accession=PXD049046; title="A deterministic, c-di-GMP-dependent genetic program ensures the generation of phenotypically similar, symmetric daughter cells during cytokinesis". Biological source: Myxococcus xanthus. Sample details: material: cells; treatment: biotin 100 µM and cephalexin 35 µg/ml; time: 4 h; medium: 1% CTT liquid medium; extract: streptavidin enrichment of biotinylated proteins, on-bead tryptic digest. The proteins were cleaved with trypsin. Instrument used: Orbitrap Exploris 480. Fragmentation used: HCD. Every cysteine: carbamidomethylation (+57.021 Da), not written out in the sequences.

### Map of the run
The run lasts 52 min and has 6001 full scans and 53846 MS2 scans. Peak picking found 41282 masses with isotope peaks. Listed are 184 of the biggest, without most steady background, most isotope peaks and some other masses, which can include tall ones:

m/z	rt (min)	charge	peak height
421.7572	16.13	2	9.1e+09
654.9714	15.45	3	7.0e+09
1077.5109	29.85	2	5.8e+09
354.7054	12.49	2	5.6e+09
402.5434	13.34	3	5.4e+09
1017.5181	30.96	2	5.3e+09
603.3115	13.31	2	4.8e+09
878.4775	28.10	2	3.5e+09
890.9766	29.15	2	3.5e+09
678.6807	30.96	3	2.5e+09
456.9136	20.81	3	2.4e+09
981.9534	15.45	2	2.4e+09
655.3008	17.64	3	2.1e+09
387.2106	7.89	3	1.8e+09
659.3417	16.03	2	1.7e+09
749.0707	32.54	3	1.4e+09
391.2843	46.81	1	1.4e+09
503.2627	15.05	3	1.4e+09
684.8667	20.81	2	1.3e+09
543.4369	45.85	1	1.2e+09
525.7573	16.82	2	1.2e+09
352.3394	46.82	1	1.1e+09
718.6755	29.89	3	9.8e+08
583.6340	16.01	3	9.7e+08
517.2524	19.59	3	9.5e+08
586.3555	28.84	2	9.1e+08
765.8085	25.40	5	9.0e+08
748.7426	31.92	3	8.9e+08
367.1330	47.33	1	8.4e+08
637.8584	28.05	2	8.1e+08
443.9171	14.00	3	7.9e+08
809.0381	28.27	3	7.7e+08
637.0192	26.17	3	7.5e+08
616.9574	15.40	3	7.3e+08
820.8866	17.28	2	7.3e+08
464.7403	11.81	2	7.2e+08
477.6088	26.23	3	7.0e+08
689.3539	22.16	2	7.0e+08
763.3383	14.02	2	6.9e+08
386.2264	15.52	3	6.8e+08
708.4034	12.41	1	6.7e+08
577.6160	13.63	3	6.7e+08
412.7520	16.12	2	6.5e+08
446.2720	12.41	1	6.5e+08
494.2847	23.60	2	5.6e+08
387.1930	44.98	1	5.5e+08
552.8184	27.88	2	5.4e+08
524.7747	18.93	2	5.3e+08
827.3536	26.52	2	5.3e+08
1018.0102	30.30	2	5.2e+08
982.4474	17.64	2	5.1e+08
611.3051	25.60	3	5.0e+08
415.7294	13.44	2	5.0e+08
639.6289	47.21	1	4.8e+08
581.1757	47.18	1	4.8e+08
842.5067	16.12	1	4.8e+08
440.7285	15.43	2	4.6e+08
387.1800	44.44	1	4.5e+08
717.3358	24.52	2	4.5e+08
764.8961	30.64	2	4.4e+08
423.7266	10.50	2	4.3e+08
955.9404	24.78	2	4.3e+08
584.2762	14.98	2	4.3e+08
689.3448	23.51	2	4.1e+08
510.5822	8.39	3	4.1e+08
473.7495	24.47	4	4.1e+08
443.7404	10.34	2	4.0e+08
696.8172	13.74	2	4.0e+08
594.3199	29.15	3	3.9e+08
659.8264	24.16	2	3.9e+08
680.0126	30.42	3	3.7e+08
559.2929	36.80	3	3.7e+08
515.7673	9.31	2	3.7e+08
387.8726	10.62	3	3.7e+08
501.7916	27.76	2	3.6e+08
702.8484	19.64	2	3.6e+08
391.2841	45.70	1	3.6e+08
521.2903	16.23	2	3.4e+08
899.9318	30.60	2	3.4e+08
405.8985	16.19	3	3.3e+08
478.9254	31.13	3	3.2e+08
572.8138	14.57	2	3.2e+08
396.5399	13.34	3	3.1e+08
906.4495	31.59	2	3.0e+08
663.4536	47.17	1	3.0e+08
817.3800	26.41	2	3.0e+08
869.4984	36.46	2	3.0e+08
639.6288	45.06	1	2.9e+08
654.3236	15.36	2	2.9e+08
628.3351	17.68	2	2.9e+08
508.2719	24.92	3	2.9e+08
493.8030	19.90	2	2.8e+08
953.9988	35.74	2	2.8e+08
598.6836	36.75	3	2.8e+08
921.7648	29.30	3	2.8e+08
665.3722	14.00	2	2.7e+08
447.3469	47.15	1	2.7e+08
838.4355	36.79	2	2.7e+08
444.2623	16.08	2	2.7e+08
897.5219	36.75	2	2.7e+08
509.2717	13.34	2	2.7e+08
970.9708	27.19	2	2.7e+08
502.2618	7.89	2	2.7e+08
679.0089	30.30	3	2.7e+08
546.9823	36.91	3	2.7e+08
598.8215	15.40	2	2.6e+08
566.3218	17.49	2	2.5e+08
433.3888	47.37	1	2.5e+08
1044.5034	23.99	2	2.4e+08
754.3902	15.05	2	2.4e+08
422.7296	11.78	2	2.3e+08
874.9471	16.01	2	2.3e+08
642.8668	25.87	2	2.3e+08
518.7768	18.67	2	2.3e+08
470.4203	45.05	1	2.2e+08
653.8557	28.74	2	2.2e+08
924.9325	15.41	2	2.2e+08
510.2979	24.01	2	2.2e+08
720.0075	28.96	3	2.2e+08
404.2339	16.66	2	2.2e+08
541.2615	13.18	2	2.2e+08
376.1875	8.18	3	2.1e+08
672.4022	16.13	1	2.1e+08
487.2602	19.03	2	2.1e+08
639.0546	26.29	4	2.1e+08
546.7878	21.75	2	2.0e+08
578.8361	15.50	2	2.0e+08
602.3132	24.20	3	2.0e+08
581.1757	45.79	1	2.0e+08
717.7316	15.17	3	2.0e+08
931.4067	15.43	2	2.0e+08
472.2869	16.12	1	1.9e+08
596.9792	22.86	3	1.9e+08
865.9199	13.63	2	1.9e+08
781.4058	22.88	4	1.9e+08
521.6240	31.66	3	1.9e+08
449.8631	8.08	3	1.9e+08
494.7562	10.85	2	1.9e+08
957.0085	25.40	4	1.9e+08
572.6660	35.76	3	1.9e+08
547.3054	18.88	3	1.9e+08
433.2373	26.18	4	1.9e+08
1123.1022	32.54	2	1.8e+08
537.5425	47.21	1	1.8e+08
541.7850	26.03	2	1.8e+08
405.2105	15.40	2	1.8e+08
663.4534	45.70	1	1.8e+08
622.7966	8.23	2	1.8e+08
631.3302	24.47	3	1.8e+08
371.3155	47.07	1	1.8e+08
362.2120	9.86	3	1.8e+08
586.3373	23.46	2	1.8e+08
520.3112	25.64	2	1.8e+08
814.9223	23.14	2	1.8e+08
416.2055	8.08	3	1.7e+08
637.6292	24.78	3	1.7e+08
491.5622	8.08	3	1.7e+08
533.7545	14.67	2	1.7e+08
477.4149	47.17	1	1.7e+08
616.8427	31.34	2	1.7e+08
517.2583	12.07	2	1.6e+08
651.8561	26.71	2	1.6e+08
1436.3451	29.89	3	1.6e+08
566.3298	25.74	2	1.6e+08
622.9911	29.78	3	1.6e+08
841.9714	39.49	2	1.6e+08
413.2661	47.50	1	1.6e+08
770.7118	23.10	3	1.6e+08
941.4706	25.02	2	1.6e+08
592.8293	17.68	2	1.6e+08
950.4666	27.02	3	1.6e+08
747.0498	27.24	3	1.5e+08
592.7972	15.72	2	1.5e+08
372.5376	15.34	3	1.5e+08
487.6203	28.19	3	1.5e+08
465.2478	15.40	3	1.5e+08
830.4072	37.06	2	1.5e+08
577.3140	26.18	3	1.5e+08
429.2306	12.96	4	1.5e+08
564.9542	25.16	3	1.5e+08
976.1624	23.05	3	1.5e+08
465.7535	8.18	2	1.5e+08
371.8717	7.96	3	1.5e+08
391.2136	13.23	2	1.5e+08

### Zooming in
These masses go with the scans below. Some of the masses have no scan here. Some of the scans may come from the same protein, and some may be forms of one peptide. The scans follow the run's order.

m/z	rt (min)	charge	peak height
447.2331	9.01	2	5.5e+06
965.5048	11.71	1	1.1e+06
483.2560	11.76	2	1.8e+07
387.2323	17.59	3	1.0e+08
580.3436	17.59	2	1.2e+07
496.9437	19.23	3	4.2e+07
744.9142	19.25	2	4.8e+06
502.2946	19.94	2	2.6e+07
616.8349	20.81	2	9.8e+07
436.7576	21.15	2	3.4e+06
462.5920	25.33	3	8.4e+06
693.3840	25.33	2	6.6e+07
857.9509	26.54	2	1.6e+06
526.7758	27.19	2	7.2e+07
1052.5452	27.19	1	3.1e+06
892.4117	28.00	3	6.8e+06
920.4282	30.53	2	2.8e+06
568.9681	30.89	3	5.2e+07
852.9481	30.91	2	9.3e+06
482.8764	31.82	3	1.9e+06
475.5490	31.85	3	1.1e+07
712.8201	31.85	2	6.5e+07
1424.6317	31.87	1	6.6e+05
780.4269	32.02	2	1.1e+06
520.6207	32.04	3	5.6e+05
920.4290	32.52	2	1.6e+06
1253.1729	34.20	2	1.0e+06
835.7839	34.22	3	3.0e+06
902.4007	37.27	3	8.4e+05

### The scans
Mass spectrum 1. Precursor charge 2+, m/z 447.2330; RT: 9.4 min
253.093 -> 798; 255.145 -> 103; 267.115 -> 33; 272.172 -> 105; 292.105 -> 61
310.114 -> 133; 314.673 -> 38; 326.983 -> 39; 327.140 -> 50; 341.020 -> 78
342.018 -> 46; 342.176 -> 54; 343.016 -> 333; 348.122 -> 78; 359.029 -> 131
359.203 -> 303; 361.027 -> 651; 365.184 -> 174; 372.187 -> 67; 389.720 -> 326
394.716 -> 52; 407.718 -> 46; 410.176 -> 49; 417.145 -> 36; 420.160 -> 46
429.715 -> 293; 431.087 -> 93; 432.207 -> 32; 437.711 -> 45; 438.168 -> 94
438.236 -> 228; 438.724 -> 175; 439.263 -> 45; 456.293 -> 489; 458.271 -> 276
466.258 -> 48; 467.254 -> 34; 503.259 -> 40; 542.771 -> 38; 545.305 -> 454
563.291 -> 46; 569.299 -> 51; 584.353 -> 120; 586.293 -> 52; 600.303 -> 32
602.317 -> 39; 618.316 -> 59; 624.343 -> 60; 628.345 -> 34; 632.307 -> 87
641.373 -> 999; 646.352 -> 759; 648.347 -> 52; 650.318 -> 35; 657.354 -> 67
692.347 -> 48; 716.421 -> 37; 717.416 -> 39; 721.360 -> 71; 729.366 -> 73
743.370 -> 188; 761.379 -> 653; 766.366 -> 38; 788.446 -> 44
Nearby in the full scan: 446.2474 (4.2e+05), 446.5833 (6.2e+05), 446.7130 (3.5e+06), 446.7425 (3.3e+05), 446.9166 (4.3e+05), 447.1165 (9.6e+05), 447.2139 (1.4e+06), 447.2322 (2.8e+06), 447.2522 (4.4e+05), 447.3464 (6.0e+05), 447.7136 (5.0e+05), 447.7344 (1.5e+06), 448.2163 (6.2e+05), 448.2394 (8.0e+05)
Peptide: DHGQPLAR, 99%
Peak annotations: [(641.373, "y(6)"), (253.093, "b(2)"), (456.293, "y(4)"), (389.720, "y(7)(2+)"), (438.724, "parent-17(2+)"), (310.114, "b(3)"), (584.353, "y(5)"), (438.168, "b(4)"), (292.105, "b(3)-18"), (624.343, "y(6)-17"), (410.176, "a(4)"), (420.160, "b(4)-18"), (439.263, "y(4)-17")]
Likely interfering peptide: MDTSVSPR, 2+, precursor 446.71. Ions: y(2) 272.172, b(3) 348.122, y(3) 359.203, y(4) 458.271, y(5) 545.305, y(6) 646.352, y(7) 761.379

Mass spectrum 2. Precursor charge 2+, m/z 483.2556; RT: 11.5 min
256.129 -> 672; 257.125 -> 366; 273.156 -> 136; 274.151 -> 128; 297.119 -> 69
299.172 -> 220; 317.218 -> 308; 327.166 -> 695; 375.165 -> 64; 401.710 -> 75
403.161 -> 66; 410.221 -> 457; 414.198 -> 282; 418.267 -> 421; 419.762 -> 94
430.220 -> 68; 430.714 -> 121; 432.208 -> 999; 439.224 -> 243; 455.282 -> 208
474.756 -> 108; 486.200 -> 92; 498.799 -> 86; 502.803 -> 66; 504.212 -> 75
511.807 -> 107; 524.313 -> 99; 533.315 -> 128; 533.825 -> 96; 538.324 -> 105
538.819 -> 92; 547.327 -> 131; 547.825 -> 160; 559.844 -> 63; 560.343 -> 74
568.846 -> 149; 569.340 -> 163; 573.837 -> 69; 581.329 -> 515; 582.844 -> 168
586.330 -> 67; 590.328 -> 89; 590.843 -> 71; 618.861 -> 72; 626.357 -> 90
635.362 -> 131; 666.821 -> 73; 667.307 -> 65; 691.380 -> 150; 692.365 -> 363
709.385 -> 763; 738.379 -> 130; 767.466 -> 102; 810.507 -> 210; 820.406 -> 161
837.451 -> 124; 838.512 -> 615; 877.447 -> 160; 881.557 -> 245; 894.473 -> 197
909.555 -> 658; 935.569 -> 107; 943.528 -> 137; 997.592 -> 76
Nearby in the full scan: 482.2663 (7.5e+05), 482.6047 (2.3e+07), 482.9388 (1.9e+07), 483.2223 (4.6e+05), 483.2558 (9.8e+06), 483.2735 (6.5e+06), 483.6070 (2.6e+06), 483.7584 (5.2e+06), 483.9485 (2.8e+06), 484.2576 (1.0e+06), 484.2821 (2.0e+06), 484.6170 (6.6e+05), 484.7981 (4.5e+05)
Peptide: AGQQYTLGK, 99%
Peak annotations: [(709.385, "y(6)"), (581.329, "y(5)"), (410.221, "y(7)-18(2+)"), (418.267, "y(4)"), (257.125, "b(3)"), (692.365, "y(6)-17"), (317.218, "y(3)"), (439.224, "y(8)-17(2+)"), (894.473, "y(8)"), (820.406, "y(7)-17"), (877.447, "y(8)-17"), (691.380, "y(6)-18"), (837.451, "y(7)")]

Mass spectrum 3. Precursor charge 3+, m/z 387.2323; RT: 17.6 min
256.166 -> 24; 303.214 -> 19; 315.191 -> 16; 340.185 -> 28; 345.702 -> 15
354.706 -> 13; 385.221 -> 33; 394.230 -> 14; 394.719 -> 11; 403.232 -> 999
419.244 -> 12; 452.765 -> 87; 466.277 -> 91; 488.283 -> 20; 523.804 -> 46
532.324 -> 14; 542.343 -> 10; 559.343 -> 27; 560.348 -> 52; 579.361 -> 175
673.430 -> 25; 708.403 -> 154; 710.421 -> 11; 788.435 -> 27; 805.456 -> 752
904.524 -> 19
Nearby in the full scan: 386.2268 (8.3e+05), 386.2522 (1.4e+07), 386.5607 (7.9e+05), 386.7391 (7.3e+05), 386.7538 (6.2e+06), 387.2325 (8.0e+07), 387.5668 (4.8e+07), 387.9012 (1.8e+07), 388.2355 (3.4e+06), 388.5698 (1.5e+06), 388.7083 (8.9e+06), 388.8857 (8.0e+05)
Peptide: IAAVPEIYKR, 99%
Peak annotations: [(403.232, "y(6)(2+)"), (805.456, "y(6)"), (579.361, "y(4)"), (708.403, "y(5)"), (466.277, "y(3)"), (452.765, "y(7)(2+)"), (523.804, "y(9)(2+)"), (340.185, "internal PEI"), (788.435, "y(6)-17"), (256.166, "b(3)"), (488.283, "y(8)(2+)"), (904.524, "y(7)"), (303.214, "y(2)"), (345.702, "y(5)-18(2+)"), (394.230, "y(6)-18(2+)"), (354.706, "y(5)(2+)"), (394.719, "y(6)-17(2+)")]

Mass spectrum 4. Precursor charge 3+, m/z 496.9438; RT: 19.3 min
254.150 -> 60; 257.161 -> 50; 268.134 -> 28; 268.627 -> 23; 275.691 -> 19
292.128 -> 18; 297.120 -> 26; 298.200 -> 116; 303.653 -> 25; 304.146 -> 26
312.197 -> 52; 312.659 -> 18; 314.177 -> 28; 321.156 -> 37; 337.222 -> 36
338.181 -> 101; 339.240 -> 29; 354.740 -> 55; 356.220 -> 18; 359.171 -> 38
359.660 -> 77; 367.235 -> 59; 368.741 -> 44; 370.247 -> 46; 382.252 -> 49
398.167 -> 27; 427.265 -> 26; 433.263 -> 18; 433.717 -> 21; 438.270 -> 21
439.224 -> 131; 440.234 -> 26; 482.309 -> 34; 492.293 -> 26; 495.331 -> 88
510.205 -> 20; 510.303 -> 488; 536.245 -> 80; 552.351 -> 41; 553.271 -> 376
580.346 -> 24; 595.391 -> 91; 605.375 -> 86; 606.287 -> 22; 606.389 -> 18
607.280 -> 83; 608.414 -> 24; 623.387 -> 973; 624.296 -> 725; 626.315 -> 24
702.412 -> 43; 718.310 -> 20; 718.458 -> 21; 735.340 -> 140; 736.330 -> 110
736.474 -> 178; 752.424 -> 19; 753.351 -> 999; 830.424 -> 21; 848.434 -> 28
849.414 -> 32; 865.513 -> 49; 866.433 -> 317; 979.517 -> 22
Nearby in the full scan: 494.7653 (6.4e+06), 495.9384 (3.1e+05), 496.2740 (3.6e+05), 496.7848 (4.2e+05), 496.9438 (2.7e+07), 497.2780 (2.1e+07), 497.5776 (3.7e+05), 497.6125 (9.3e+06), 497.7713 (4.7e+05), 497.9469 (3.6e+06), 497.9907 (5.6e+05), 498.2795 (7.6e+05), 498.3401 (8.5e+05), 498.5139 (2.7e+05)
Peptide: AGKGPVLLEANTYR, 99%
Peak annotations: [(753.351, "y(6)"), (623.387, "b(7)"), (510.303, "b(6)"), (553.271, "y(4)"), (866.433, "y(7)"), (736.474, "b(8)"), (735.340, "y(6)-18"), (439.224, "y(3)"), (736.330, "y(6)-17"), (338.181, "y(2)"), (595.391, "a(7)"), (605.375, "b(7)-18"), (607.280, "y(5)-17"), (536.245, "y(4)-17"), (254.150, "internal GPV"), (367.235, "internal GPVL"), (312.197, "b(7)(2+)"), (257.161, "b(3)"), (865.513, "b(9)"), (368.741, "b(8)(2+)"), (321.156, "y(2)-17"), (482.309, "a(6)"), (849.414, "y(7)-17"), (314.177, "b(4)"), (268.134, "y(4)-18(2+)"), (848.434, "y(7)-18"), (492.293, "b(6)-18"), (304.146, "y(5)-17(2+)"), (303.653, "y(5)-18(2+)"), (268.627, "y(4)-17(2+)"), (979.517, "y(8)"), (718.458, "b(8)-18"), (433.717, "y(7)(2+)"), (433.263, "b(9)(2+)"), (312.659, "y(5)(2+)"), (356.220, "internal LLE")]

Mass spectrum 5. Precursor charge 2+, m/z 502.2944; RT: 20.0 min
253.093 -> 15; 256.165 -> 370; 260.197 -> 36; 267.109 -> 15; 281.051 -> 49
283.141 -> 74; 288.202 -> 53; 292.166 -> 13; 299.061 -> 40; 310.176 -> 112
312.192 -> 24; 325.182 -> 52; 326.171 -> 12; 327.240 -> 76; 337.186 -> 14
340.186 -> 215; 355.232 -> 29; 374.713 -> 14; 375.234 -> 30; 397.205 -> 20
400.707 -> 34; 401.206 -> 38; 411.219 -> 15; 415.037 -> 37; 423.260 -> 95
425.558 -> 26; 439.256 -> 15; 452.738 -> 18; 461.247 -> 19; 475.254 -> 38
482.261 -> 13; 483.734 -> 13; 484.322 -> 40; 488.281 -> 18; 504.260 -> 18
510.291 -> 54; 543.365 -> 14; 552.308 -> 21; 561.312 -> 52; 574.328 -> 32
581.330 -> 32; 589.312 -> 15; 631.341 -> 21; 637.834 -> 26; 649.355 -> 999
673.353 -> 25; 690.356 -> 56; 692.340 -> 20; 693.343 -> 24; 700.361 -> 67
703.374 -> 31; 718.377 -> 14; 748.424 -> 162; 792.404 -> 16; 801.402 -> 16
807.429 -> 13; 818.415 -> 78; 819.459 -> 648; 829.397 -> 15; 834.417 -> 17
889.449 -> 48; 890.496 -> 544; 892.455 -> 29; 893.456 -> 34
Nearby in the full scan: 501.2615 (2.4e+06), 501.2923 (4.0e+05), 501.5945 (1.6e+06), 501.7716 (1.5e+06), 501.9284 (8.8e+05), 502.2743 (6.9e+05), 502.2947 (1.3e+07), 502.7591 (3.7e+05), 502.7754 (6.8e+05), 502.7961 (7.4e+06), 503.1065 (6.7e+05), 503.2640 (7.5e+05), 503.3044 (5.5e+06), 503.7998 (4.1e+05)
Compared with scan 3, the neutral mass is about 156.10 Da lighter. Shared peaks include scan 3's b(3). Moved by the same mass, divided by the ion's charge: that scan's y(3) to 310.176 (y(2) here), y(4) to 423.260 (y(3) here), y(5) to 552.308 (y(4) here), y(6) to 649.355 (y(5) here), y(6)(2+) to 325.182 (y(5)(2+) here).
Peptide: IAAVPEIYK, 99%
Peak annotations: [(649.355, "y(5)"), (819.459, "y(7)"), (890.496, "y(8)"), (256.165, "b(3)"), (340.186, "internal PEI"), (748.424, "y(6)"), (310.176, "y(2)"), (423.260, "y(3)"), (327.240, "a(4)"), (325.182, "y(5)(2+)"), (581.330, "b(6)"), (355.232, "b(4)"), (552.308, "y(4)"), (631.341, "y(5)-18"), (397.205, "internal AVPE"), (439.256, "internal VPEI"), (374.713, "y(6)(2+)"), (292.166, "y(2)-18"), (326.171, "internal VPE")]

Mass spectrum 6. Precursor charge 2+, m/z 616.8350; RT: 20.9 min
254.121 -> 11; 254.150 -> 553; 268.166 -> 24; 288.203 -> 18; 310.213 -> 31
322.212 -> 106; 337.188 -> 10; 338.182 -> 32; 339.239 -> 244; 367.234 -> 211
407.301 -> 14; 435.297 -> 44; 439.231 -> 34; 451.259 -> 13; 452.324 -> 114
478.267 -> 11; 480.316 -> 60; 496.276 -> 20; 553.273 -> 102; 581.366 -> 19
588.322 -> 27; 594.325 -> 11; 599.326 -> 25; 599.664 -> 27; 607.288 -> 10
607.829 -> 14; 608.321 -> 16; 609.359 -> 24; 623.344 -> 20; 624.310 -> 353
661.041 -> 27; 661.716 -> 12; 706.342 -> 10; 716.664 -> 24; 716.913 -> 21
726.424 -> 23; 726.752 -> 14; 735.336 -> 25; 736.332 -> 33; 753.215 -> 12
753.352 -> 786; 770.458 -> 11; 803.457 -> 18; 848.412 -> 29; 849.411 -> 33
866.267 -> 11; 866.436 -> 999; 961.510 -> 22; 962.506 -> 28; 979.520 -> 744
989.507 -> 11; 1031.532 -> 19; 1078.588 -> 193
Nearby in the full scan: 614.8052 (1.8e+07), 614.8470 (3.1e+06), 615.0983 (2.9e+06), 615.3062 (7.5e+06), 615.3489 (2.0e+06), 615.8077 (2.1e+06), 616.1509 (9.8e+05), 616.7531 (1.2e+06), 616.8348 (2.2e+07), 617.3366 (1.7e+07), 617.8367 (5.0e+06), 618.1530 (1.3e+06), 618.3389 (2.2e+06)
Compared with scan 4, the neutral mass is about 256.15 Da lighter. The peaks in common include scan 4's y(2), y(3), y(4), y(6), y(7) and y(8). Shifted by that mass: scan 4's b(6) to 254.150 (b(3) here), b(7) to 367.234 (b(4) here), b(8) to 480.316 (b(5) here), b(9) to 609.359 (b(6) here).
Peptide: GPVLLEANTYR, 99%
Peak annotations: [(866.436, "y(7)"), (753.352, "y(6)"), (979.520, "y(8)"), (254.150, "b(3)"), (624.310, "y(5)"), (339.239, "a(4)"), (367.234, "b(4)"), (1078.588, "y(9)"), (452.324, "a(5)"), (553.273, "y(4)"), (480.316, "b(5)"), (439.231, "y(3)"), (736.332, "y(6)-17"), (849.411, "y(7)-17"), (338.182, "y(2)"), (310.213, "internal PVL"), (588.322, "y(10)(2+)"), (735.336, "y(6)-18"), (609.359, "b(6)"), (961.510, "y(8)-18"), (581.366, "a(6)"), (608.321, "parent-17(2+)"), (607.829, "parent-18(2+)"), (607.288, "y(5)-17")]

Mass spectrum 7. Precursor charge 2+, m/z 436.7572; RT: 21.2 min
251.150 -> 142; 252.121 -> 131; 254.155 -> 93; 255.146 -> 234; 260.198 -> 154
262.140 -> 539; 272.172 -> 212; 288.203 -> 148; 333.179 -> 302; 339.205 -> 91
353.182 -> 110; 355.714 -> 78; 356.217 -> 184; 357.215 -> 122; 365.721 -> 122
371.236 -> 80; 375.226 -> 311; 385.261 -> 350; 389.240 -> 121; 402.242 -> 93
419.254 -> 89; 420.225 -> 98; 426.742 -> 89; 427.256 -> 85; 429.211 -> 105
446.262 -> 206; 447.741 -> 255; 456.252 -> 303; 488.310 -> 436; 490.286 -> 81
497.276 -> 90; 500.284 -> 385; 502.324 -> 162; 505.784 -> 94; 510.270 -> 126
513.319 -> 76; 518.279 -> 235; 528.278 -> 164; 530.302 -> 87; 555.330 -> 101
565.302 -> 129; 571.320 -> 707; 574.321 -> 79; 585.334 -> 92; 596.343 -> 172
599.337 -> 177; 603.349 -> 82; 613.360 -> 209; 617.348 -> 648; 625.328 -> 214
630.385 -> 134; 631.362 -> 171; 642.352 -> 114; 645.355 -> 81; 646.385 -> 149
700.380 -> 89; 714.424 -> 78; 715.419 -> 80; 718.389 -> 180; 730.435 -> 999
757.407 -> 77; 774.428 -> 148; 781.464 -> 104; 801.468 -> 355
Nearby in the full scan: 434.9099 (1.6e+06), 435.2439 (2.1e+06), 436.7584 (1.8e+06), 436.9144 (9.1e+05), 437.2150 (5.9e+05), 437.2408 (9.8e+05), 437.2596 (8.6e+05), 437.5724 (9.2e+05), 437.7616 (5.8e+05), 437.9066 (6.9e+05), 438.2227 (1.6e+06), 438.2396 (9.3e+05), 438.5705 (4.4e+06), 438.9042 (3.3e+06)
Peptide: AAIELLDK, 50%; else AALELLDK, 50%
Peak annotations (top candidate): [(730.435, "y(6)"), (617.348, "y(5)"), (262.140, "y(2)"), (488.310, "y(4)"), (801.468, "y(7)"), (375.226, "y(3)"), (356.217, "internal IEL"), (599.337, "y(5)-18"), (357.215, "y(3)-18"), (365.721, "y(6)(2+)"), (427.256, "internal AIEL")]

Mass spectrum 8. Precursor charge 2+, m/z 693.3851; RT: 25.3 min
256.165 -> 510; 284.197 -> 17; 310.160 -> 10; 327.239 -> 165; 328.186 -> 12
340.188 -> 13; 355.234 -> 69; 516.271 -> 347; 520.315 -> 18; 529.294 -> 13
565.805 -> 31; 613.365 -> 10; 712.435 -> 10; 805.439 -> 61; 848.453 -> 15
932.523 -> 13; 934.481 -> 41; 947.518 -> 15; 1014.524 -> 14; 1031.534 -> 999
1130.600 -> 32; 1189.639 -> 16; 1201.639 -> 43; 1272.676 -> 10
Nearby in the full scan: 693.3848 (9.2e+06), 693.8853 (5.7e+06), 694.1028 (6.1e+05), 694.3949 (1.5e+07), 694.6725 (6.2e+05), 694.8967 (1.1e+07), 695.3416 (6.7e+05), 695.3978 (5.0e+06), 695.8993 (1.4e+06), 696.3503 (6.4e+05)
Compared with scan 3, the neutral mass is about 226.08 Da heavier. The peaks in common include scan 3's b(3). Shifted by that mass, divided by the ion's charge: scan 3's y(2) to 529.294, y(4) to 805.439, y(5) to 934.481, y(6) to 1031.534, y(6)(2+) to 516.271.
Peptide: IAAVPEIYK(+226.08)R, 90%
Peak annotations: [(1031.534, "y(6)"), (256.165, "b(3)"), (516.271, "y(6)(2+)"), (327.239, "a(4)"), (355.234, "b(4)"), (805.439, "y(4)"), (1201.639, "y(8)"), (934.481, "y(5)"), (1130.600, "y(7)"), (565.805, "y(7)(2+)"), (340.188, "internal PEI"), (529.294, "y(2)"), (1272.676, "y(9)")]

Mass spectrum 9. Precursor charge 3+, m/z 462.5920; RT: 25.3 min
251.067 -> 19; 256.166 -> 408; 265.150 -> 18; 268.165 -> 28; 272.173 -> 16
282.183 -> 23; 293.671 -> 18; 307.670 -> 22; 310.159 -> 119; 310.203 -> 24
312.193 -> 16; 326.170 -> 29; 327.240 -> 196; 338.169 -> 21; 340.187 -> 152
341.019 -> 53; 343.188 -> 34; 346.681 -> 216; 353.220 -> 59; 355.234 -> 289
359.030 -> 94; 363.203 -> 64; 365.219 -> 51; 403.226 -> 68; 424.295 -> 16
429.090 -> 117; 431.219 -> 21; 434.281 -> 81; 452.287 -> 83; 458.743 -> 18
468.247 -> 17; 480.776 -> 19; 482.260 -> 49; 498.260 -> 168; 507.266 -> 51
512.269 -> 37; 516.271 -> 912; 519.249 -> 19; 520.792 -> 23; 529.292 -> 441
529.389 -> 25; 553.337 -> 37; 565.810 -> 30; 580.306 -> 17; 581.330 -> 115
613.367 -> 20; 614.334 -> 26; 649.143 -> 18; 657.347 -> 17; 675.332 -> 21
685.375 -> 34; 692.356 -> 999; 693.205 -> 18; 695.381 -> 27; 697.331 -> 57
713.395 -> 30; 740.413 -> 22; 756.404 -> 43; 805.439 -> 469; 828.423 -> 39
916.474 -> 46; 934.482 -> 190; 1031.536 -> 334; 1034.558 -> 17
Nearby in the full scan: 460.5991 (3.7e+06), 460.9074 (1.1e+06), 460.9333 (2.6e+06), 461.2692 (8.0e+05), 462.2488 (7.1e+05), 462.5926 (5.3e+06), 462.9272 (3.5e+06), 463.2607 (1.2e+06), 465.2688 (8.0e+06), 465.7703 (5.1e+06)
The same neutral mass as scan 8, at another charge and at about the same time. The peaks in common include that scan's b(3), b(4), y(2), y(4), y(5), y(6), y(6)(2+) and y(7)(2+).
Peptide: IAAVPEIYK(+226.08)R, 90%
Peak annotations: [(692.356, "y(3)"), (516.271, "y(6)(2+)"), (805.439, "y(4)"), (529.292, "y(2)"), (256.166, "b(3)"), (1031.536, "y(6)"), (355.234, "b(4)"), (346.681, "y(3)(2+)"), (327.240, "a(4)"), (934.482, "y(5)"), (340.187, "internal PEI"), (581.330, "b(6)"), (452.287, "b(5)"), (434.281, "b(5)-18"), (403.226, "y(4)(2+)"), (507.266, "y(6)-18(2+)"), (916.474, "y(5)-18"), (512.269, "y(2)-17"), (553.337, "a(6)"), (565.810, "y(7)(2+)"), (326.170, "internal VPE"), (268.165, "internal AVP"), (338.169, "y(3)-17(2+)"), (675.332, "y(3)-17"), (458.743, "y(5)-18(2+)"), (265.150, "y(2)(2+)"), (424.295, "a(5)")]

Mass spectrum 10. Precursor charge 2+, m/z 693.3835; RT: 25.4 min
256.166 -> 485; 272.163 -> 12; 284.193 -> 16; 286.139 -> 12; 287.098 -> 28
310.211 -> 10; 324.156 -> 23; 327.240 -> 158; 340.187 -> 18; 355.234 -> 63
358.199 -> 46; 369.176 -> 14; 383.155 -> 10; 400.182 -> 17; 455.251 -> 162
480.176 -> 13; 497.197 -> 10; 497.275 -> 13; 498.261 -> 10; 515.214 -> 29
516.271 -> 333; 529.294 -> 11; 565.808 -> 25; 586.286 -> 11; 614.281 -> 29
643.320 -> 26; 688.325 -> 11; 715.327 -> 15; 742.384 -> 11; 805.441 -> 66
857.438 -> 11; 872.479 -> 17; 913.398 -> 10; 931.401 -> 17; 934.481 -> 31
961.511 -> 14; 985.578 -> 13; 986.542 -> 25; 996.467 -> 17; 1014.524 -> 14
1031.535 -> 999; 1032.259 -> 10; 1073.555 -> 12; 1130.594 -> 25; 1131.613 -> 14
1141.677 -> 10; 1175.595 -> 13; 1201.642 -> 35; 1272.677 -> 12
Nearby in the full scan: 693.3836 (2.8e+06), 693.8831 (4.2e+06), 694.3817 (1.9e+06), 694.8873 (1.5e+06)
The same neutral mass as scan 9, at another charge and at about the same time. The peaks in common include scan 9's b(3), b(4), y(2), y(4), y(5), y(6), y(6)(2+) and y(7)(2+).
Peptide: IAAVPEIYK(+226.08)R, 85%; else none of these, 15%
Peak annotations: [(1031.535, "y(6)"), (256.166, "b(3)"), (516.271, "y(6)(2+)"), (327.240, "a(4)"), (805.441, "y(4)"), (355.234, "b(4)"), (1201.642, "y(8)"), (934.481, "y(5)"), (565.808, "y(7)(2+)"), (1130.594, "y(7)"), (340.187, "internal PEI"), (1272.677, "y(9)"), (529.294, "y(2)")]

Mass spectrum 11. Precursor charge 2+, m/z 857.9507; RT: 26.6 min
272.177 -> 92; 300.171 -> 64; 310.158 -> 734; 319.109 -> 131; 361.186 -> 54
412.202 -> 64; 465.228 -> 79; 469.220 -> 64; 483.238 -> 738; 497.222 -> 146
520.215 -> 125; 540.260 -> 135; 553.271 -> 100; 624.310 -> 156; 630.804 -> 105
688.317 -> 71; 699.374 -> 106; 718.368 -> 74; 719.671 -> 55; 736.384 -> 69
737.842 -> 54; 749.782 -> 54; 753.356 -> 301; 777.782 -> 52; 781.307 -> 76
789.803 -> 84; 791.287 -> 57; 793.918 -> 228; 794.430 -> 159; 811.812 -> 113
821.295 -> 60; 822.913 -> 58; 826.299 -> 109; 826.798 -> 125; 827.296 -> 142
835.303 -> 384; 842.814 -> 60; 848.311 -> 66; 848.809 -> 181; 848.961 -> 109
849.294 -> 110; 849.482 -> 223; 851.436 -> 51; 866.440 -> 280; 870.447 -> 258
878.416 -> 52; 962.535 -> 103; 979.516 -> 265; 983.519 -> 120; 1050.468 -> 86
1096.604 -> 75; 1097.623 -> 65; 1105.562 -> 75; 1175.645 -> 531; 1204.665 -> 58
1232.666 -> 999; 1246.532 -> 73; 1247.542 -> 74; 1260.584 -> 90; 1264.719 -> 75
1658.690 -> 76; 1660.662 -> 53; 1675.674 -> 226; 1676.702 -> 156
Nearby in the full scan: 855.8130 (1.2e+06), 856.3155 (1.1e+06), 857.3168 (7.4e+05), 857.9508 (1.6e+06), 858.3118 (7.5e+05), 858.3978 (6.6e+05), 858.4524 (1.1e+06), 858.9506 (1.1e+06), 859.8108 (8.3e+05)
Compared with scan 4, this peptide measures about 226.08 Da heavier. Recurring here: scan 4's y(4), y(6), y(7) and y(8). Moved by the same mass: that scan's b(3) to 483.238, b(4) to 540.260, b(6) to 736.384, b(7) to 849.482, b(8) to 962.535.
Peptide: AGK(+226.08)GPVLLEANTYR, 90%
Peak annotations: [(1232.666, "y(11)"), (483.238, "b(3)"), (1175.645, "y(10)"), (753.356, "y(6)"), (866.440, "y(7)"), (979.516, "y(8)"), (793.918, "y(12)(2+)"), (849.482, "b(7)"), (624.310, "y(5)"), (540.260, "b(4)"), (848.961, "parent-18(2+)"), (962.535, "b(8)"), (553.271, "y(4)"), (465.228, "b(3)-18"), (718.368, "b(6)-18"), (736.384, "b(6)"), (412.202, "internal GK(+226.08)"), (469.220, "internal GK(+226.08)G")]

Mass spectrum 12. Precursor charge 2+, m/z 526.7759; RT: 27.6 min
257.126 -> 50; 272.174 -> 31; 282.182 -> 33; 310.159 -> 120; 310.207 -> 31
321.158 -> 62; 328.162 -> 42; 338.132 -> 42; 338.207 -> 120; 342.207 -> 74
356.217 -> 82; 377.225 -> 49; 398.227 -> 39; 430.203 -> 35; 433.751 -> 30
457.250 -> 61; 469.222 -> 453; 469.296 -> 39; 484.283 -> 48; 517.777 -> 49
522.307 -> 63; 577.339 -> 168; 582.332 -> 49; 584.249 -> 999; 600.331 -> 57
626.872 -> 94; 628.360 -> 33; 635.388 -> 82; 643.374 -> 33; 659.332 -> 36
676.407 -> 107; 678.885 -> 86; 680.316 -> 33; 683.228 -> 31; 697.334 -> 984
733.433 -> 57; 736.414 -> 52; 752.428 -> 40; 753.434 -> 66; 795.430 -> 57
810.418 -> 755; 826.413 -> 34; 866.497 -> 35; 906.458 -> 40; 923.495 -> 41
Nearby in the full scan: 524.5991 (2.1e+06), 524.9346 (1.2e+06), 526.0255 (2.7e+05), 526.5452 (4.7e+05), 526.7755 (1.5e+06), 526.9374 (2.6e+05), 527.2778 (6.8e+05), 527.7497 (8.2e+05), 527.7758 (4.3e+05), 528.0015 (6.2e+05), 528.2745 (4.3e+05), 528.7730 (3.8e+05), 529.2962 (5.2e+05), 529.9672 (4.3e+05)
Peptide: ELLLDMYR, 99%
Peak annotations: [(584.249, "y(4)"), (697.334, "y(5)"), (810.418, "y(6)"), (469.222, "y(3)"), (338.207, "b(3)-18"), (356.217, "b(3)"), (321.158, "y(2)-17"), (923.495, "y(7)"), (469.296, "b(4)")]

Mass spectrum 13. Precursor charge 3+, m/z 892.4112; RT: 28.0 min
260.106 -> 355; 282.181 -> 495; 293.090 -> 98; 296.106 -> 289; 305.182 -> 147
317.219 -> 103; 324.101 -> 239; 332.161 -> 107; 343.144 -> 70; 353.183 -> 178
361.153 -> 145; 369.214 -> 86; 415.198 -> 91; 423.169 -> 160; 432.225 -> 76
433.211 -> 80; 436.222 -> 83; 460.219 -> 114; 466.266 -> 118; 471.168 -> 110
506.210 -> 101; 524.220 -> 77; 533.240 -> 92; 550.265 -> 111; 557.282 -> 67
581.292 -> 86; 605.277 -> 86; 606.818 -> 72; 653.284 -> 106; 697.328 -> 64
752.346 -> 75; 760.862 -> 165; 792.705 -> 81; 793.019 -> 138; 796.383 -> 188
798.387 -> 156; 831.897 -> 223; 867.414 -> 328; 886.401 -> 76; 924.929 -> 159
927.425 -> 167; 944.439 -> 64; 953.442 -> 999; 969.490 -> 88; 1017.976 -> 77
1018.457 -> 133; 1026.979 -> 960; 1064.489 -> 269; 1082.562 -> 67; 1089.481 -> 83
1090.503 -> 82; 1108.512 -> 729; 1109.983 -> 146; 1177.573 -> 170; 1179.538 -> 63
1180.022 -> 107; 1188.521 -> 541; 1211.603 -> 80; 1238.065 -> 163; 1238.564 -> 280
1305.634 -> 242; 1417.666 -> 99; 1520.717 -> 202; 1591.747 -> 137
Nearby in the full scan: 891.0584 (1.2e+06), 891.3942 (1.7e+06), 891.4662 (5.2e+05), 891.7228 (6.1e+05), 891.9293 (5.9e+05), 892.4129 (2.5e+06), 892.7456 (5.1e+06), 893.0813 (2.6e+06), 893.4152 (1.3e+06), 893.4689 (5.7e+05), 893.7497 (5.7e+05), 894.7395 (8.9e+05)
Peptide: VTVCYFGDAAASQGALHETFNMASK, 99%
Peak annotations: [(953.442, "y(19)(2+)"), (1026.979, "y(20)(2+)"), (1108.512, "y(21)(2+)"), (1188.521, "y(22)(2+)"), (282.181, "b(3)-18"), (260.106, "internal VC"), (867.414, "y(17)(2+)"), (296.106, "internal CY-28"), (1238.564, "y(23)(2+) isotope"), (1064.489, "y(9)"), (1305.634, "y(12)"), (324.101, "internal CY"), (831.897, "y(16)(2+)"), (1520.717, "y(14)"), (796.383, "y(15)(2+)"), (1177.573, "y(10)"), (927.425, "y(8)"), (760.862, "y(14)(2+)"), (1238.065, "y(23)(2+)"), (423.169, "internal VCY"), (924.929, "y(18)(2+)"), (798.387, "y(7)"), (305.182, "y(3)"), (361.153, "internal TVC"), (1591.747, "y(15)"), (1018.457, "y(20)-17(2+)"), (460.219, "b(4)"), (550.265, "y(5)"), (471.168, "internal CYF"), (1180.022, "y(22)-17(2+)"), (533.240, "y(5)-17"), (605.277, "b(5)-18"), (436.222, "y(4)"), (1017.976, "y(20)-18(2+)"), (524.220, "internal TVCY"), (886.401, "parent-18(3+)"), (432.225, "a(4)"), (752.346, "b(6)-18"), (343.144, "internal TVC-18"), (944.439, "y(19)-18(2+)"), (697.328, "y(6)"), (1179.538, "y(22)-18(2+)")]

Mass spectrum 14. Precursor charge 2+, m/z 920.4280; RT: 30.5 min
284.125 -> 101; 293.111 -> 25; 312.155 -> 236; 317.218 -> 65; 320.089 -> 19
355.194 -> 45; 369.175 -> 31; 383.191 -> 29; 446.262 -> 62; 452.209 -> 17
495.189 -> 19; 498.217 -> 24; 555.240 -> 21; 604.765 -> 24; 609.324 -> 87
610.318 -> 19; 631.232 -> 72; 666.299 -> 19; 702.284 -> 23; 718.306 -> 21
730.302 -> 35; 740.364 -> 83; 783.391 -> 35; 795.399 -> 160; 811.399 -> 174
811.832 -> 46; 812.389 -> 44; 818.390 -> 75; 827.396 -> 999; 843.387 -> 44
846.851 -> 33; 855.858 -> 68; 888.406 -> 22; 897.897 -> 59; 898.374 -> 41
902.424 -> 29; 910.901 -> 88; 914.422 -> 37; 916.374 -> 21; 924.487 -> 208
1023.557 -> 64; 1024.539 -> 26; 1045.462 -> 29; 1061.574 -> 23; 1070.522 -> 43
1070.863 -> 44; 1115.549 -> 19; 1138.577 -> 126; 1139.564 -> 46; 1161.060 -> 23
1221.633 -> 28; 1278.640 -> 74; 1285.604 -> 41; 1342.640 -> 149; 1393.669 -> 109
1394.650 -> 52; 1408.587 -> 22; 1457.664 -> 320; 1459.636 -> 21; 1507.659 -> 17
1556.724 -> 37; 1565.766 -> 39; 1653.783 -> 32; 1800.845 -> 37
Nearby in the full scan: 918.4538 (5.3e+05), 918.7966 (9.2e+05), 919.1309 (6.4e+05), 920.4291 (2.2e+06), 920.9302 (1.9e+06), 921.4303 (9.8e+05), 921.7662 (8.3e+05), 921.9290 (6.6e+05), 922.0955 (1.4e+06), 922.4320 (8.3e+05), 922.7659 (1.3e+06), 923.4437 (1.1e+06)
Peptide: GEPVDGM(+15.99)DVLAMYEAVK, 99%
Peak annotations: [(827.396, "y(15)(2+)"), (1457.664, "y(13)"), (312.155, "internal PVD"), (924.487, "y(8)"), (811.399, "y(7)"), (795.399, "y(15)-64(2+)"), (1342.640, "y(12)"), (1138.577, "y(10)"), (1393.669, "y(13)-64"), (284.125, "b(3)"), (609.324, "y(5)"), (740.364, "y(6)"), (818.390, "y(15)-18(2+)"), (1278.640, "y(12)-64"), (317.218, "y(3)"), (1023.557, "y(9)"), (446.262, "y(4)"), (1285.604, "y(11)"), (898.374, "b(9)-18"), (1556.724, "y(14)"), (1653.783, "y(15)"), (369.175, "internal PVDG"), (383.191, "b(4)"), (293.111, "internal YE"), (498.217, "b(5)"), (702.284, "b(7)"), (555.240, "b(6)"), (1459.636, "b(14)-64"), (916.374, "b(9)"), (320.089, "internal DGM(+15.99)"), (495.189, "internal AMYE")]

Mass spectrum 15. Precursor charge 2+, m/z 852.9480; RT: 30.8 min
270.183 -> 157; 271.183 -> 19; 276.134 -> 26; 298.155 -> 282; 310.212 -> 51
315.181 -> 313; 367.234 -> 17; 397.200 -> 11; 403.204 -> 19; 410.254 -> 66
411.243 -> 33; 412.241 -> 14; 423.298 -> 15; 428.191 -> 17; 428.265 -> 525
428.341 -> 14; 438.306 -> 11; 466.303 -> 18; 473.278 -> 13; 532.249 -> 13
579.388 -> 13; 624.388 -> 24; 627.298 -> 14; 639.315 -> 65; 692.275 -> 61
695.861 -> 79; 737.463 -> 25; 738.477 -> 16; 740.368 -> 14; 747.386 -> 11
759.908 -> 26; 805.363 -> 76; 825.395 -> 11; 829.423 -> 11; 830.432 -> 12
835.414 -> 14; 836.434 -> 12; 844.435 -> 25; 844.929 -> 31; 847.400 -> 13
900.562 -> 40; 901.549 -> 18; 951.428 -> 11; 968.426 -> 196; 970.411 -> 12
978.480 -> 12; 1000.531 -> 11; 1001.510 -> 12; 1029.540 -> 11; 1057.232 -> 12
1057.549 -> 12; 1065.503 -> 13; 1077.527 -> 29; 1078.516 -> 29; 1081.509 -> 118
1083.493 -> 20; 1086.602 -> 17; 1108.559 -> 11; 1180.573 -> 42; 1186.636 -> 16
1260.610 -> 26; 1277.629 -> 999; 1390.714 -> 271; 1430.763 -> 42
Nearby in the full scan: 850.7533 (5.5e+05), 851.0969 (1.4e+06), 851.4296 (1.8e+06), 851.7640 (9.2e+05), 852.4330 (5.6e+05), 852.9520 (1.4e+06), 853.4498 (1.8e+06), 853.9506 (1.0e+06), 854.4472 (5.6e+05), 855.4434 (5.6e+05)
Peptide: WKLPVIYICENNR, 99%
Peak annotations: [(1277.629, "y(10)"), (428.265, "b(3)"), (315.181, "b(2)"), (298.155, "b(2)-17"), (1390.714, "y(11)"), (968.426, "y(7)"), (1081.509, "y(8)"), (695.861, "y(11)(2+)"), (805.363, "y(6)"), (410.254, "b(3)-18"), (639.315, "y(10)(2+)"), (692.275, "y(5)"), (310.212, "internal LPV"), (1180.573, "y(9)"), (411.243, "b(3)-17"), (844.929, "parent-17(2+) isotope"), (1260.610, "y(10)-17"), (759.908, "y(12)(2+)"), (737.463, "b(6)"), (844.435, "parent-17(2+)"), (624.388, "b(5)"), (403.204, "y(3)"), (423.298, "internal LPVI"), (473.278, "internal PVIY"), (532.249, "y(4)"), (438.306, "internal KLPV")]

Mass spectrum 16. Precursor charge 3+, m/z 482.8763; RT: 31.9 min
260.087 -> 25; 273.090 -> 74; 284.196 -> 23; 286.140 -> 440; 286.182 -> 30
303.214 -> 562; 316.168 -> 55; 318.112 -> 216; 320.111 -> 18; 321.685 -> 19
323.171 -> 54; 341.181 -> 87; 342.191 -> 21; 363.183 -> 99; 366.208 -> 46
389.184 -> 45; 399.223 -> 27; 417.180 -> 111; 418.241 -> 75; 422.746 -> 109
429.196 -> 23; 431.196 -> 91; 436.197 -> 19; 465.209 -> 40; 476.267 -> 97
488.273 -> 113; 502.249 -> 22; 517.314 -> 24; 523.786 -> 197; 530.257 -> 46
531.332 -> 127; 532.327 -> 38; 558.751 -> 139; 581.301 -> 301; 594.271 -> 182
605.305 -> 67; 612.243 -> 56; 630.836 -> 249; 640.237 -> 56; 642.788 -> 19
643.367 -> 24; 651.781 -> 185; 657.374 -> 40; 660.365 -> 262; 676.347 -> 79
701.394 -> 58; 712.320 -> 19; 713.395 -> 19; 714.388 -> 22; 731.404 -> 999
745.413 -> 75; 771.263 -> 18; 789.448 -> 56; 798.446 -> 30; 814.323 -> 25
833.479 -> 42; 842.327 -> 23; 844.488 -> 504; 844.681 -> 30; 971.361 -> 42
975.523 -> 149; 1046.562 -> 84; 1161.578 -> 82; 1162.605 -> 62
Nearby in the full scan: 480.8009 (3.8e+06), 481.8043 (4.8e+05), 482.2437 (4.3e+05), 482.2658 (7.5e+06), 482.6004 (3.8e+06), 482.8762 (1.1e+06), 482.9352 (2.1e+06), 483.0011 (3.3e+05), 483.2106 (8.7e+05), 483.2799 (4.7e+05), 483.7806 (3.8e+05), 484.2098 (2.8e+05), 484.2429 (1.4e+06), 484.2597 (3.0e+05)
Peptide: none found

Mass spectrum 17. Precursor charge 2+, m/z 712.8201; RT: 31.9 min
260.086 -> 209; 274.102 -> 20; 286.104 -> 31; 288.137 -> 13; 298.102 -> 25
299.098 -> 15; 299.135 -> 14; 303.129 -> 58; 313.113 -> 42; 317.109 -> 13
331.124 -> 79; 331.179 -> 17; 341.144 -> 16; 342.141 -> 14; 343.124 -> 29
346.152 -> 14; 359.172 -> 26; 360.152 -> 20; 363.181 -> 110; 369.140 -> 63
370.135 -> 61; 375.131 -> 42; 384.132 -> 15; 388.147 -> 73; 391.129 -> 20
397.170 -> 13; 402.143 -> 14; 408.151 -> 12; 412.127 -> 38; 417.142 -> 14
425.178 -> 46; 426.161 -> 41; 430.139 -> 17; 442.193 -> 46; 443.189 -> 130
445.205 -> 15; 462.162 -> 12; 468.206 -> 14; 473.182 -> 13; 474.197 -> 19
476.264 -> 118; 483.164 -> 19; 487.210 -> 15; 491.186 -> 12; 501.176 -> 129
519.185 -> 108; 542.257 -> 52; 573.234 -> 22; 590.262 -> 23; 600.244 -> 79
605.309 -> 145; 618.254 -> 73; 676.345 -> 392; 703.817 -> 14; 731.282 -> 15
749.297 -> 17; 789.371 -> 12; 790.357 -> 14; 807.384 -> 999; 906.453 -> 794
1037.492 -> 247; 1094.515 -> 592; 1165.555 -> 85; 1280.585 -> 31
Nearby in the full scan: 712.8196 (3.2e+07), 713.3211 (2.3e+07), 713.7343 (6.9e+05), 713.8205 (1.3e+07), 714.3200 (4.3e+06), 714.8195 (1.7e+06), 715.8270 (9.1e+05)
Peptide: GSDAGMVMAELMGR, 99%
Peak annotations: [(807.384, "y(7)"), (906.453, "y(8)"), (1094.515, "y(10)"), (676.345, "y(6)"), (1037.492, "y(9)"), (260.086, "b(3)"), (605.309, "y(5)"), (501.176, "b(6)-18"), (476.264, "y(4)"), (363.181, "y(3)"), (519.185, "b(6)"), (1165.555, "y(11)"), (600.244, "b(7)-18"), (331.124, "b(4)"), (618.254, "b(7)"), (388.147, "b(5)"), (370.135, "b(5)-18"), (303.129, "a(4)"), (313.113, "b(4)-18"), (375.131, "internal DAGM"), (1280.585, "y(12)"), (359.172, "internal AGMV"), (590.262, "a(7)"), (274.102, "internal SDA"), (360.152, "a(5)"), (749.297, "b(8)"), (731.282, "b(8)-18"), (703.817, "parent-18(2+)"), (346.152, "y(3)-17"), (790.357, "y(7)-17"), (288.137, "internal GMV"), (789.371, "y(7)-18")]

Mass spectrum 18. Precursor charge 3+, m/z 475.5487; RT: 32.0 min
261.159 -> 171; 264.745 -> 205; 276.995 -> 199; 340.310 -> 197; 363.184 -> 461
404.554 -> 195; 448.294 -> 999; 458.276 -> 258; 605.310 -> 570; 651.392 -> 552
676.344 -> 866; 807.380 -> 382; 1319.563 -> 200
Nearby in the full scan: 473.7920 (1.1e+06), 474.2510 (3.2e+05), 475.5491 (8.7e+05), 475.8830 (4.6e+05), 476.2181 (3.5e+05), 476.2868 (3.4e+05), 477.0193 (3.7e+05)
Same neutral mass as scan 17, at another charge and at about the same time. Shared peaks include that scan's y(3), y(5), y(6) and y(7).
Peptide: GSDAGMVMAELMGR, 90%
Peak annotations: [(676.344, "y(6)"), (605.310, "y(5)"), (363.184, "y(3)"), (807.380, "y(7)")]

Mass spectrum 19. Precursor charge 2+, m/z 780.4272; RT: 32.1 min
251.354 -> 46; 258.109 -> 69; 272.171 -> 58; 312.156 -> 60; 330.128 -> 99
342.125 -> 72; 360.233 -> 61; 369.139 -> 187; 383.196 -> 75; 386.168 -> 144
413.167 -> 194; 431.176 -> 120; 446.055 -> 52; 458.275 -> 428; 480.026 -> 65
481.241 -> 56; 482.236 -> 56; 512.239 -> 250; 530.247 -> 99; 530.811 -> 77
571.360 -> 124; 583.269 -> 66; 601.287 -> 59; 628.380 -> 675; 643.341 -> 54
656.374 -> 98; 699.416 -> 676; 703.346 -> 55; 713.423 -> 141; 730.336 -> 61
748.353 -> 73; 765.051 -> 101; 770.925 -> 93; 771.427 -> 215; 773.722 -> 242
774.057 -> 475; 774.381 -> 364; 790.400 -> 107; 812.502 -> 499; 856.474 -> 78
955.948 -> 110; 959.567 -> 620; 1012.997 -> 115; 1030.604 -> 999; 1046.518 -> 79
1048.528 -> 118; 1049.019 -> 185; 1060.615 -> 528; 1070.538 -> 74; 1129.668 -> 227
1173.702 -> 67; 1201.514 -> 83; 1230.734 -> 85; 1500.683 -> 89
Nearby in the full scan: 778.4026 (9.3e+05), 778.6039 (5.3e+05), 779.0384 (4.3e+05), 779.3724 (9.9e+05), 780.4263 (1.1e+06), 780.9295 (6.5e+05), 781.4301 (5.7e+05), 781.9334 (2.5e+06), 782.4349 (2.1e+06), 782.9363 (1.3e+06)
Peptide: AEETVAFLAGLPVSR, 99%
Peak annotations: [(1030.604, "y(10)"), (699.416, "y(7)"), (628.380, "y(6)"), (959.567, "y(9)"), (812.502, "y(8)"), (458.275, "y(4)"), (512.239, "b(5)-18"), (1129.668, "y(11)"), (771.427, "parent-18(2+)"), (413.167, "b(4)-18"), (571.360, "y(5)"), (431.176, "b(4)"), (330.128, "b(3)"), (530.247, "b(5)"), (1230.734, "y(12)"), (748.353, "b(7)"), (583.269, "b(6)-18"), (730.336, "b(7)-18"), (601.287, "b(6)")]

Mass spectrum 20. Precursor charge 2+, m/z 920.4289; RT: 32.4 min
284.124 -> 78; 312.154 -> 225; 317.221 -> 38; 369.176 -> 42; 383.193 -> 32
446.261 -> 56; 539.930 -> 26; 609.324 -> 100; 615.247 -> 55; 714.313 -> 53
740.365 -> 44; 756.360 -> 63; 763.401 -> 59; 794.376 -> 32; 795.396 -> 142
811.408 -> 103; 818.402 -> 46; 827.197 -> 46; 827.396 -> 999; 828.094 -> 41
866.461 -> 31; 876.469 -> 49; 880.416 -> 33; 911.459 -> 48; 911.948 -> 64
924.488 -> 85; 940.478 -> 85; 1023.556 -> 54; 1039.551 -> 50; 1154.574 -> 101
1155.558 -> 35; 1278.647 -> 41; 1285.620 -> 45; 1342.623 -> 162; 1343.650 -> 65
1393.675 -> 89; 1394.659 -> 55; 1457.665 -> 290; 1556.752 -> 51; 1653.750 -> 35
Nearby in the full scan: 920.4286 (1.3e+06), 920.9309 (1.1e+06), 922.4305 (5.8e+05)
The same precursor as scan 14, but 2 min later. Recurring here: scan 14's y(5), y(6), y(7), y(8), y(9), y(11), y(13) and y(15)(2+).
Peptide: GEPVDGM(+15.99)DVLAMYEAVK, 85%; else GEPVDGMDVLAM(+15.99)YEAVK, 15%
Peak annotations (top candidate): [(827.396, "y(15)(2+)"), (1457.665, "y(13)"), (312.154, "internal PVD"), (795.396, "y(15)-64(2+)"), (811.408, "y(7)"), (609.324, "y(5)"), (1393.675, "y(13)-64"), (924.488, "y(8)"), (284.124, "b(3)"), (446.261, "y(4)"), (1023.556, "y(9)"), (1285.620, "y(11)"), (740.365, "y(6)"), (369.176, "internal PVDG"), (1278.647, "y(12)-64"), (317.221, "y(3)"), (383.193, "b(4)"), (794.376, "y(7)-17")]

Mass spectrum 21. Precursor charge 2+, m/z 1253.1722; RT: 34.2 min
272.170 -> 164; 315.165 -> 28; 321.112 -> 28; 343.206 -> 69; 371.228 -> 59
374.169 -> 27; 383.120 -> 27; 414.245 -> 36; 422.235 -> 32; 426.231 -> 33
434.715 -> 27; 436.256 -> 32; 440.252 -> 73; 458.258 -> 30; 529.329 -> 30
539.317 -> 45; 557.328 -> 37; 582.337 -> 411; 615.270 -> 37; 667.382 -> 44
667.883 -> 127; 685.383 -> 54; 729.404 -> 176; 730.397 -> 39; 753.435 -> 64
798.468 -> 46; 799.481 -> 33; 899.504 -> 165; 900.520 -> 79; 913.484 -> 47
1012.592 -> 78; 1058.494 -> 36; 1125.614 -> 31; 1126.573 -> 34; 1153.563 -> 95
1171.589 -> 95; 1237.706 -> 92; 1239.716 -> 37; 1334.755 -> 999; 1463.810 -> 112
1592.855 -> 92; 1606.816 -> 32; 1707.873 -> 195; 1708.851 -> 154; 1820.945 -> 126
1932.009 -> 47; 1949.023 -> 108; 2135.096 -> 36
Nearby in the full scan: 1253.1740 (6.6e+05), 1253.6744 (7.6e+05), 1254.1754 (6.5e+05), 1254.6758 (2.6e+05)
Peptide: LTGVSVQLDEEPPQLGLFPAAAPR, 99%
Peak annotations: [(1334.755, "y(13)"), (582.337, "y(6)"), (1707.873, "y(16)"), (729.404, "y(7)"), (899.504, "y(9)"), (272.170, "y(2)"), (667.883, "y(13)(2+)"), (1820.945, "y(17)"), (1463.810, "y(14)"), (1949.023, "y(18)"), (1171.589, "b(11)"), (1153.563, "b(11)-18"), (1592.855, "y(15)"), (1237.706, "y(12)"), (1012.592, "y(10)"), (440.252, "b(5)-18"), (343.206, "y(3)"), (371.228, "b(4)"), (685.383, "b(7)"), (1932.009, "y(18)-17"), (913.484, "b(9)"), (798.468, "b(8)"), (539.317, "b(6)-18"), (667.382, "b(7)-18"), (557.328, "b(6)"), (2135.096, "y(20)"), (414.245, "y(4)"), (436.256, "internal PPQL"), (1606.816, "b(15)"), (458.258, "b(5)"), (315.165, "internal SVQ")]

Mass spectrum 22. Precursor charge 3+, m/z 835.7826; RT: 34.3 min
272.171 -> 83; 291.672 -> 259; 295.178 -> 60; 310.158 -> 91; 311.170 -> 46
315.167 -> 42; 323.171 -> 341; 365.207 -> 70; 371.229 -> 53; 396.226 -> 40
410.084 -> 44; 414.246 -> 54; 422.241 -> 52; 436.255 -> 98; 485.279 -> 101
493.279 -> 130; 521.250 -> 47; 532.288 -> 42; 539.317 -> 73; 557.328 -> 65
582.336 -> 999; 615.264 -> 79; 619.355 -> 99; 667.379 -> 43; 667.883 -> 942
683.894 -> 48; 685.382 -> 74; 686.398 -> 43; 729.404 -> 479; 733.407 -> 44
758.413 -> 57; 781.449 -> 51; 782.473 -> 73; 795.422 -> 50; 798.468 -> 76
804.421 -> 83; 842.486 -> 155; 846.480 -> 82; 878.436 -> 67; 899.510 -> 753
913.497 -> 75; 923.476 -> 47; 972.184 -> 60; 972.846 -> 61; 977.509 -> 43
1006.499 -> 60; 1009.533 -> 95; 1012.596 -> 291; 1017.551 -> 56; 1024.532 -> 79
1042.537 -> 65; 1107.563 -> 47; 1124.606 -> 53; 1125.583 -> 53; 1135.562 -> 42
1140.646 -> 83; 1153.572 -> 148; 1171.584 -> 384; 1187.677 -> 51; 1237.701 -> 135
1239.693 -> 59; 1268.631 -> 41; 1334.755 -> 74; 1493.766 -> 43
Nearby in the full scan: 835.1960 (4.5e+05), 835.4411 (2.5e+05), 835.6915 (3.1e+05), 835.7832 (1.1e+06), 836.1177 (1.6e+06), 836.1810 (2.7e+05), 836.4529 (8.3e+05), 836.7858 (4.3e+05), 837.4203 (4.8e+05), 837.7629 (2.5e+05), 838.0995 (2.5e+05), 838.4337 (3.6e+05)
Same neutral mass as scan 21, in a different charge state and at about the same time. The peaks in common include that scan's y(4), y(6), y(7), y(9), y(10), y(12), y(13) and y(13)(2+).
Peptide: LTGVSVQLDEEPPQLGLFPAAAPR, 99%
Peak annotations: [(582.336, "y(6)"), (667.883, "y(13)(2+)"), (899.510, "y(9)"), (729.404, "y(7)"), (1171.584, "b(11)"), (323.171, "internal PPQ"), (1012.596, "y(10)"), (291.672, "y(6)(2+)"), (842.486, "y(8)"), (1153.572, "b(11)-18"), (1237.701, "y(12)"), (493.279, "internal PPQLG"), (485.279, "y(5)"), (619.355, "y(12)(2+)"), (436.255, "internal PPQL"), (1140.646, "y(11)"), (272.171, "y(2)"), (1024.532, "y(19)(2+)"), (798.468, "b(8)"), (913.497, "b(9)"), (1334.755, "y(13)"), (685.382, "b(7)"), (539.317, "b(6)-18"), (365.207, "y(7)(2+)"), (1042.537, "b(10)"), (557.328, "b(6)"), (414.246, "y(4)"), (371.229, "b(4)"), (781.449, "b(8)-17"), (311.170, "internal PAAA"), (667.379, "b(7)-18"), (1493.766, "b(14)"), (315.167, "internal SVQ"), (1268.631, "b(12)"), (396.226, "internal PQLG")]

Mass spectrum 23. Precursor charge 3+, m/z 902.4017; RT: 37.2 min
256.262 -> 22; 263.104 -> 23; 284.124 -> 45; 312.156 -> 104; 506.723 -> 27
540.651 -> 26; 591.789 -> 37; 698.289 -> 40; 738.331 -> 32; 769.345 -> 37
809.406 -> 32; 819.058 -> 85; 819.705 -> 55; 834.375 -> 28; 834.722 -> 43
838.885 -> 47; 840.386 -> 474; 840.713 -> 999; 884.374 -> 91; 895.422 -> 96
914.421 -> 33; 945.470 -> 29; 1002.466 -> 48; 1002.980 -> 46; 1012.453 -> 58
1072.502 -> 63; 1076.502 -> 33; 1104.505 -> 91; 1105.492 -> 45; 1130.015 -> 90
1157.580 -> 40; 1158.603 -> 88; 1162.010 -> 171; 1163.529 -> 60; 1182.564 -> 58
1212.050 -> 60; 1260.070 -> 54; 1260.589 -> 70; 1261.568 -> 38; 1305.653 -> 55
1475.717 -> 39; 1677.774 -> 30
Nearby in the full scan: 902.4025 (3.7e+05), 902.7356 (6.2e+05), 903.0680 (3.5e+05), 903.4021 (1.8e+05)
Against scan 20, this peptide measures about 865.34 Da heavier. Shared peaks include scan 20's b(3). Shifted by that mass, divided by the ion's charge: scan 20's y(3) to 1182.564 (y(10) here), y(15)(2+) to 1260.070 (y(22)(2+) here).
Peptide: GEPVDGM(+15.99)DVLAMYEAVKDAAEYCR, 90%
Peak annotations: [(840.713, "y(22)(3+) isotope"), (840.386, "y(22)(3+)"), (1162.010, "y(20)(2+)"), (312.156, "internal PVD"), (895.422, "y(15)(2+)"), (1104.505, "b(21)(2+)"), (1130.015, "y(20)-64(2+)"), (1012.453, "y(8)"), (1182.564, "y(10)"), (1260.070, "y(22)(2+)"), (1002.466, "y(17)(2+)"), (838.885, "y(14)(2+)"), (284.124, "b(3)"), (698.289, "y(5)"), (591.789, "y(10)(2+)"), (769.345, "y(6)"), (506.723, "y(8)(2+)")]

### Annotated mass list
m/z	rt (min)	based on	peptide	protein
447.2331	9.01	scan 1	DHGQPLAR	pdhA
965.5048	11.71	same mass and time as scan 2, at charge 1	AGQQYTLGK	pdhA
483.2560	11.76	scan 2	AGQQYTLGK	pdhA
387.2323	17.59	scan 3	IAAVPEIYKR	pdhA
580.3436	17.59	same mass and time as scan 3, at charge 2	IAAVPEIYKR	pdhA
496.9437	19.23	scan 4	AGKGPVLLEANTYR	pdhA
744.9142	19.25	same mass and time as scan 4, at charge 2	AGKGPVLLEANTYR	pdhA
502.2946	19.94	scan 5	IAAVPEIYK	pdhA
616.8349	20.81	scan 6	GPVLLEANTYR	pdhA
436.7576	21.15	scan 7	AAIELLDK (I or L uncertain)	dinB
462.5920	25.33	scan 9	IAAVPEIYK(+226.08)R	pdhA
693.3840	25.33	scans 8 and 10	IAAVPEIYK(+226.08)R	pdhA
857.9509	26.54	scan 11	AGK(+226.08)GPVLLEANTYR	pdhA
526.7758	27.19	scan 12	ELLLDMYR	pdhA
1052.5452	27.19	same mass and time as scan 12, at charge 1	ELLLDMYR	pdhA
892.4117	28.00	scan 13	VTVCYFGDAAASQGALHETFNMASK	pdhA
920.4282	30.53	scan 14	GEPVDGM(+15.99)DVLAMYEAVK	pdhA
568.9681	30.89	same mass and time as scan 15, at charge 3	WKLPVIYICENNR	pdhA
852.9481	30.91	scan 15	WKLPVIYICENNR	pdhA
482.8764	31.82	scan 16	no label	-
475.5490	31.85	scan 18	GSDAGMVMAELMGR	pdhA
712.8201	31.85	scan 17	GSDAGMVMAELMGR	pdhA
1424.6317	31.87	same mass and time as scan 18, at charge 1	GSDAGMVMAELMGR	pdhA
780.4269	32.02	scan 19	AEETVAFLAGLPVSR	dinB
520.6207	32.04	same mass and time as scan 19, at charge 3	AEETVAFLAGLPVSR	dinB
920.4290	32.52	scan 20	GEPVDGM(+15.99)DVLAMYEAVK (site uncertain)	pdhA
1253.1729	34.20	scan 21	LTGVSVQLDEEPPQLGLFPAAAPR	dinB
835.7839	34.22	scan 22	LTGVSVQLDEEPPQLGLFPAAAPR	dinB
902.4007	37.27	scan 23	GEPVDGM(+15.99)DVLAMYEAVKDAAEYCR	pdhA

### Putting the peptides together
- Scans 1, 2, 3, 4, 5, 6, 8, 9, 10, 11, 12, 13, 14, 15, 17, 18, 20 and 23: 12 peptides of Pyruvate dehydrogenase E1 component subunit alpha (pdhA, Q1D8Y8). These scans cover residues 24-31, 43-51, 85-106, 156-193, 203-212 and 220-257 of its 389 residues.
- Scans 7, 19, 21 and 22: 3 peptides of DNA polymerase IV (dinB, A0AAE6KRW0). These scans cover residues 165-179, 314-321 and 330-353 of its 402 residues.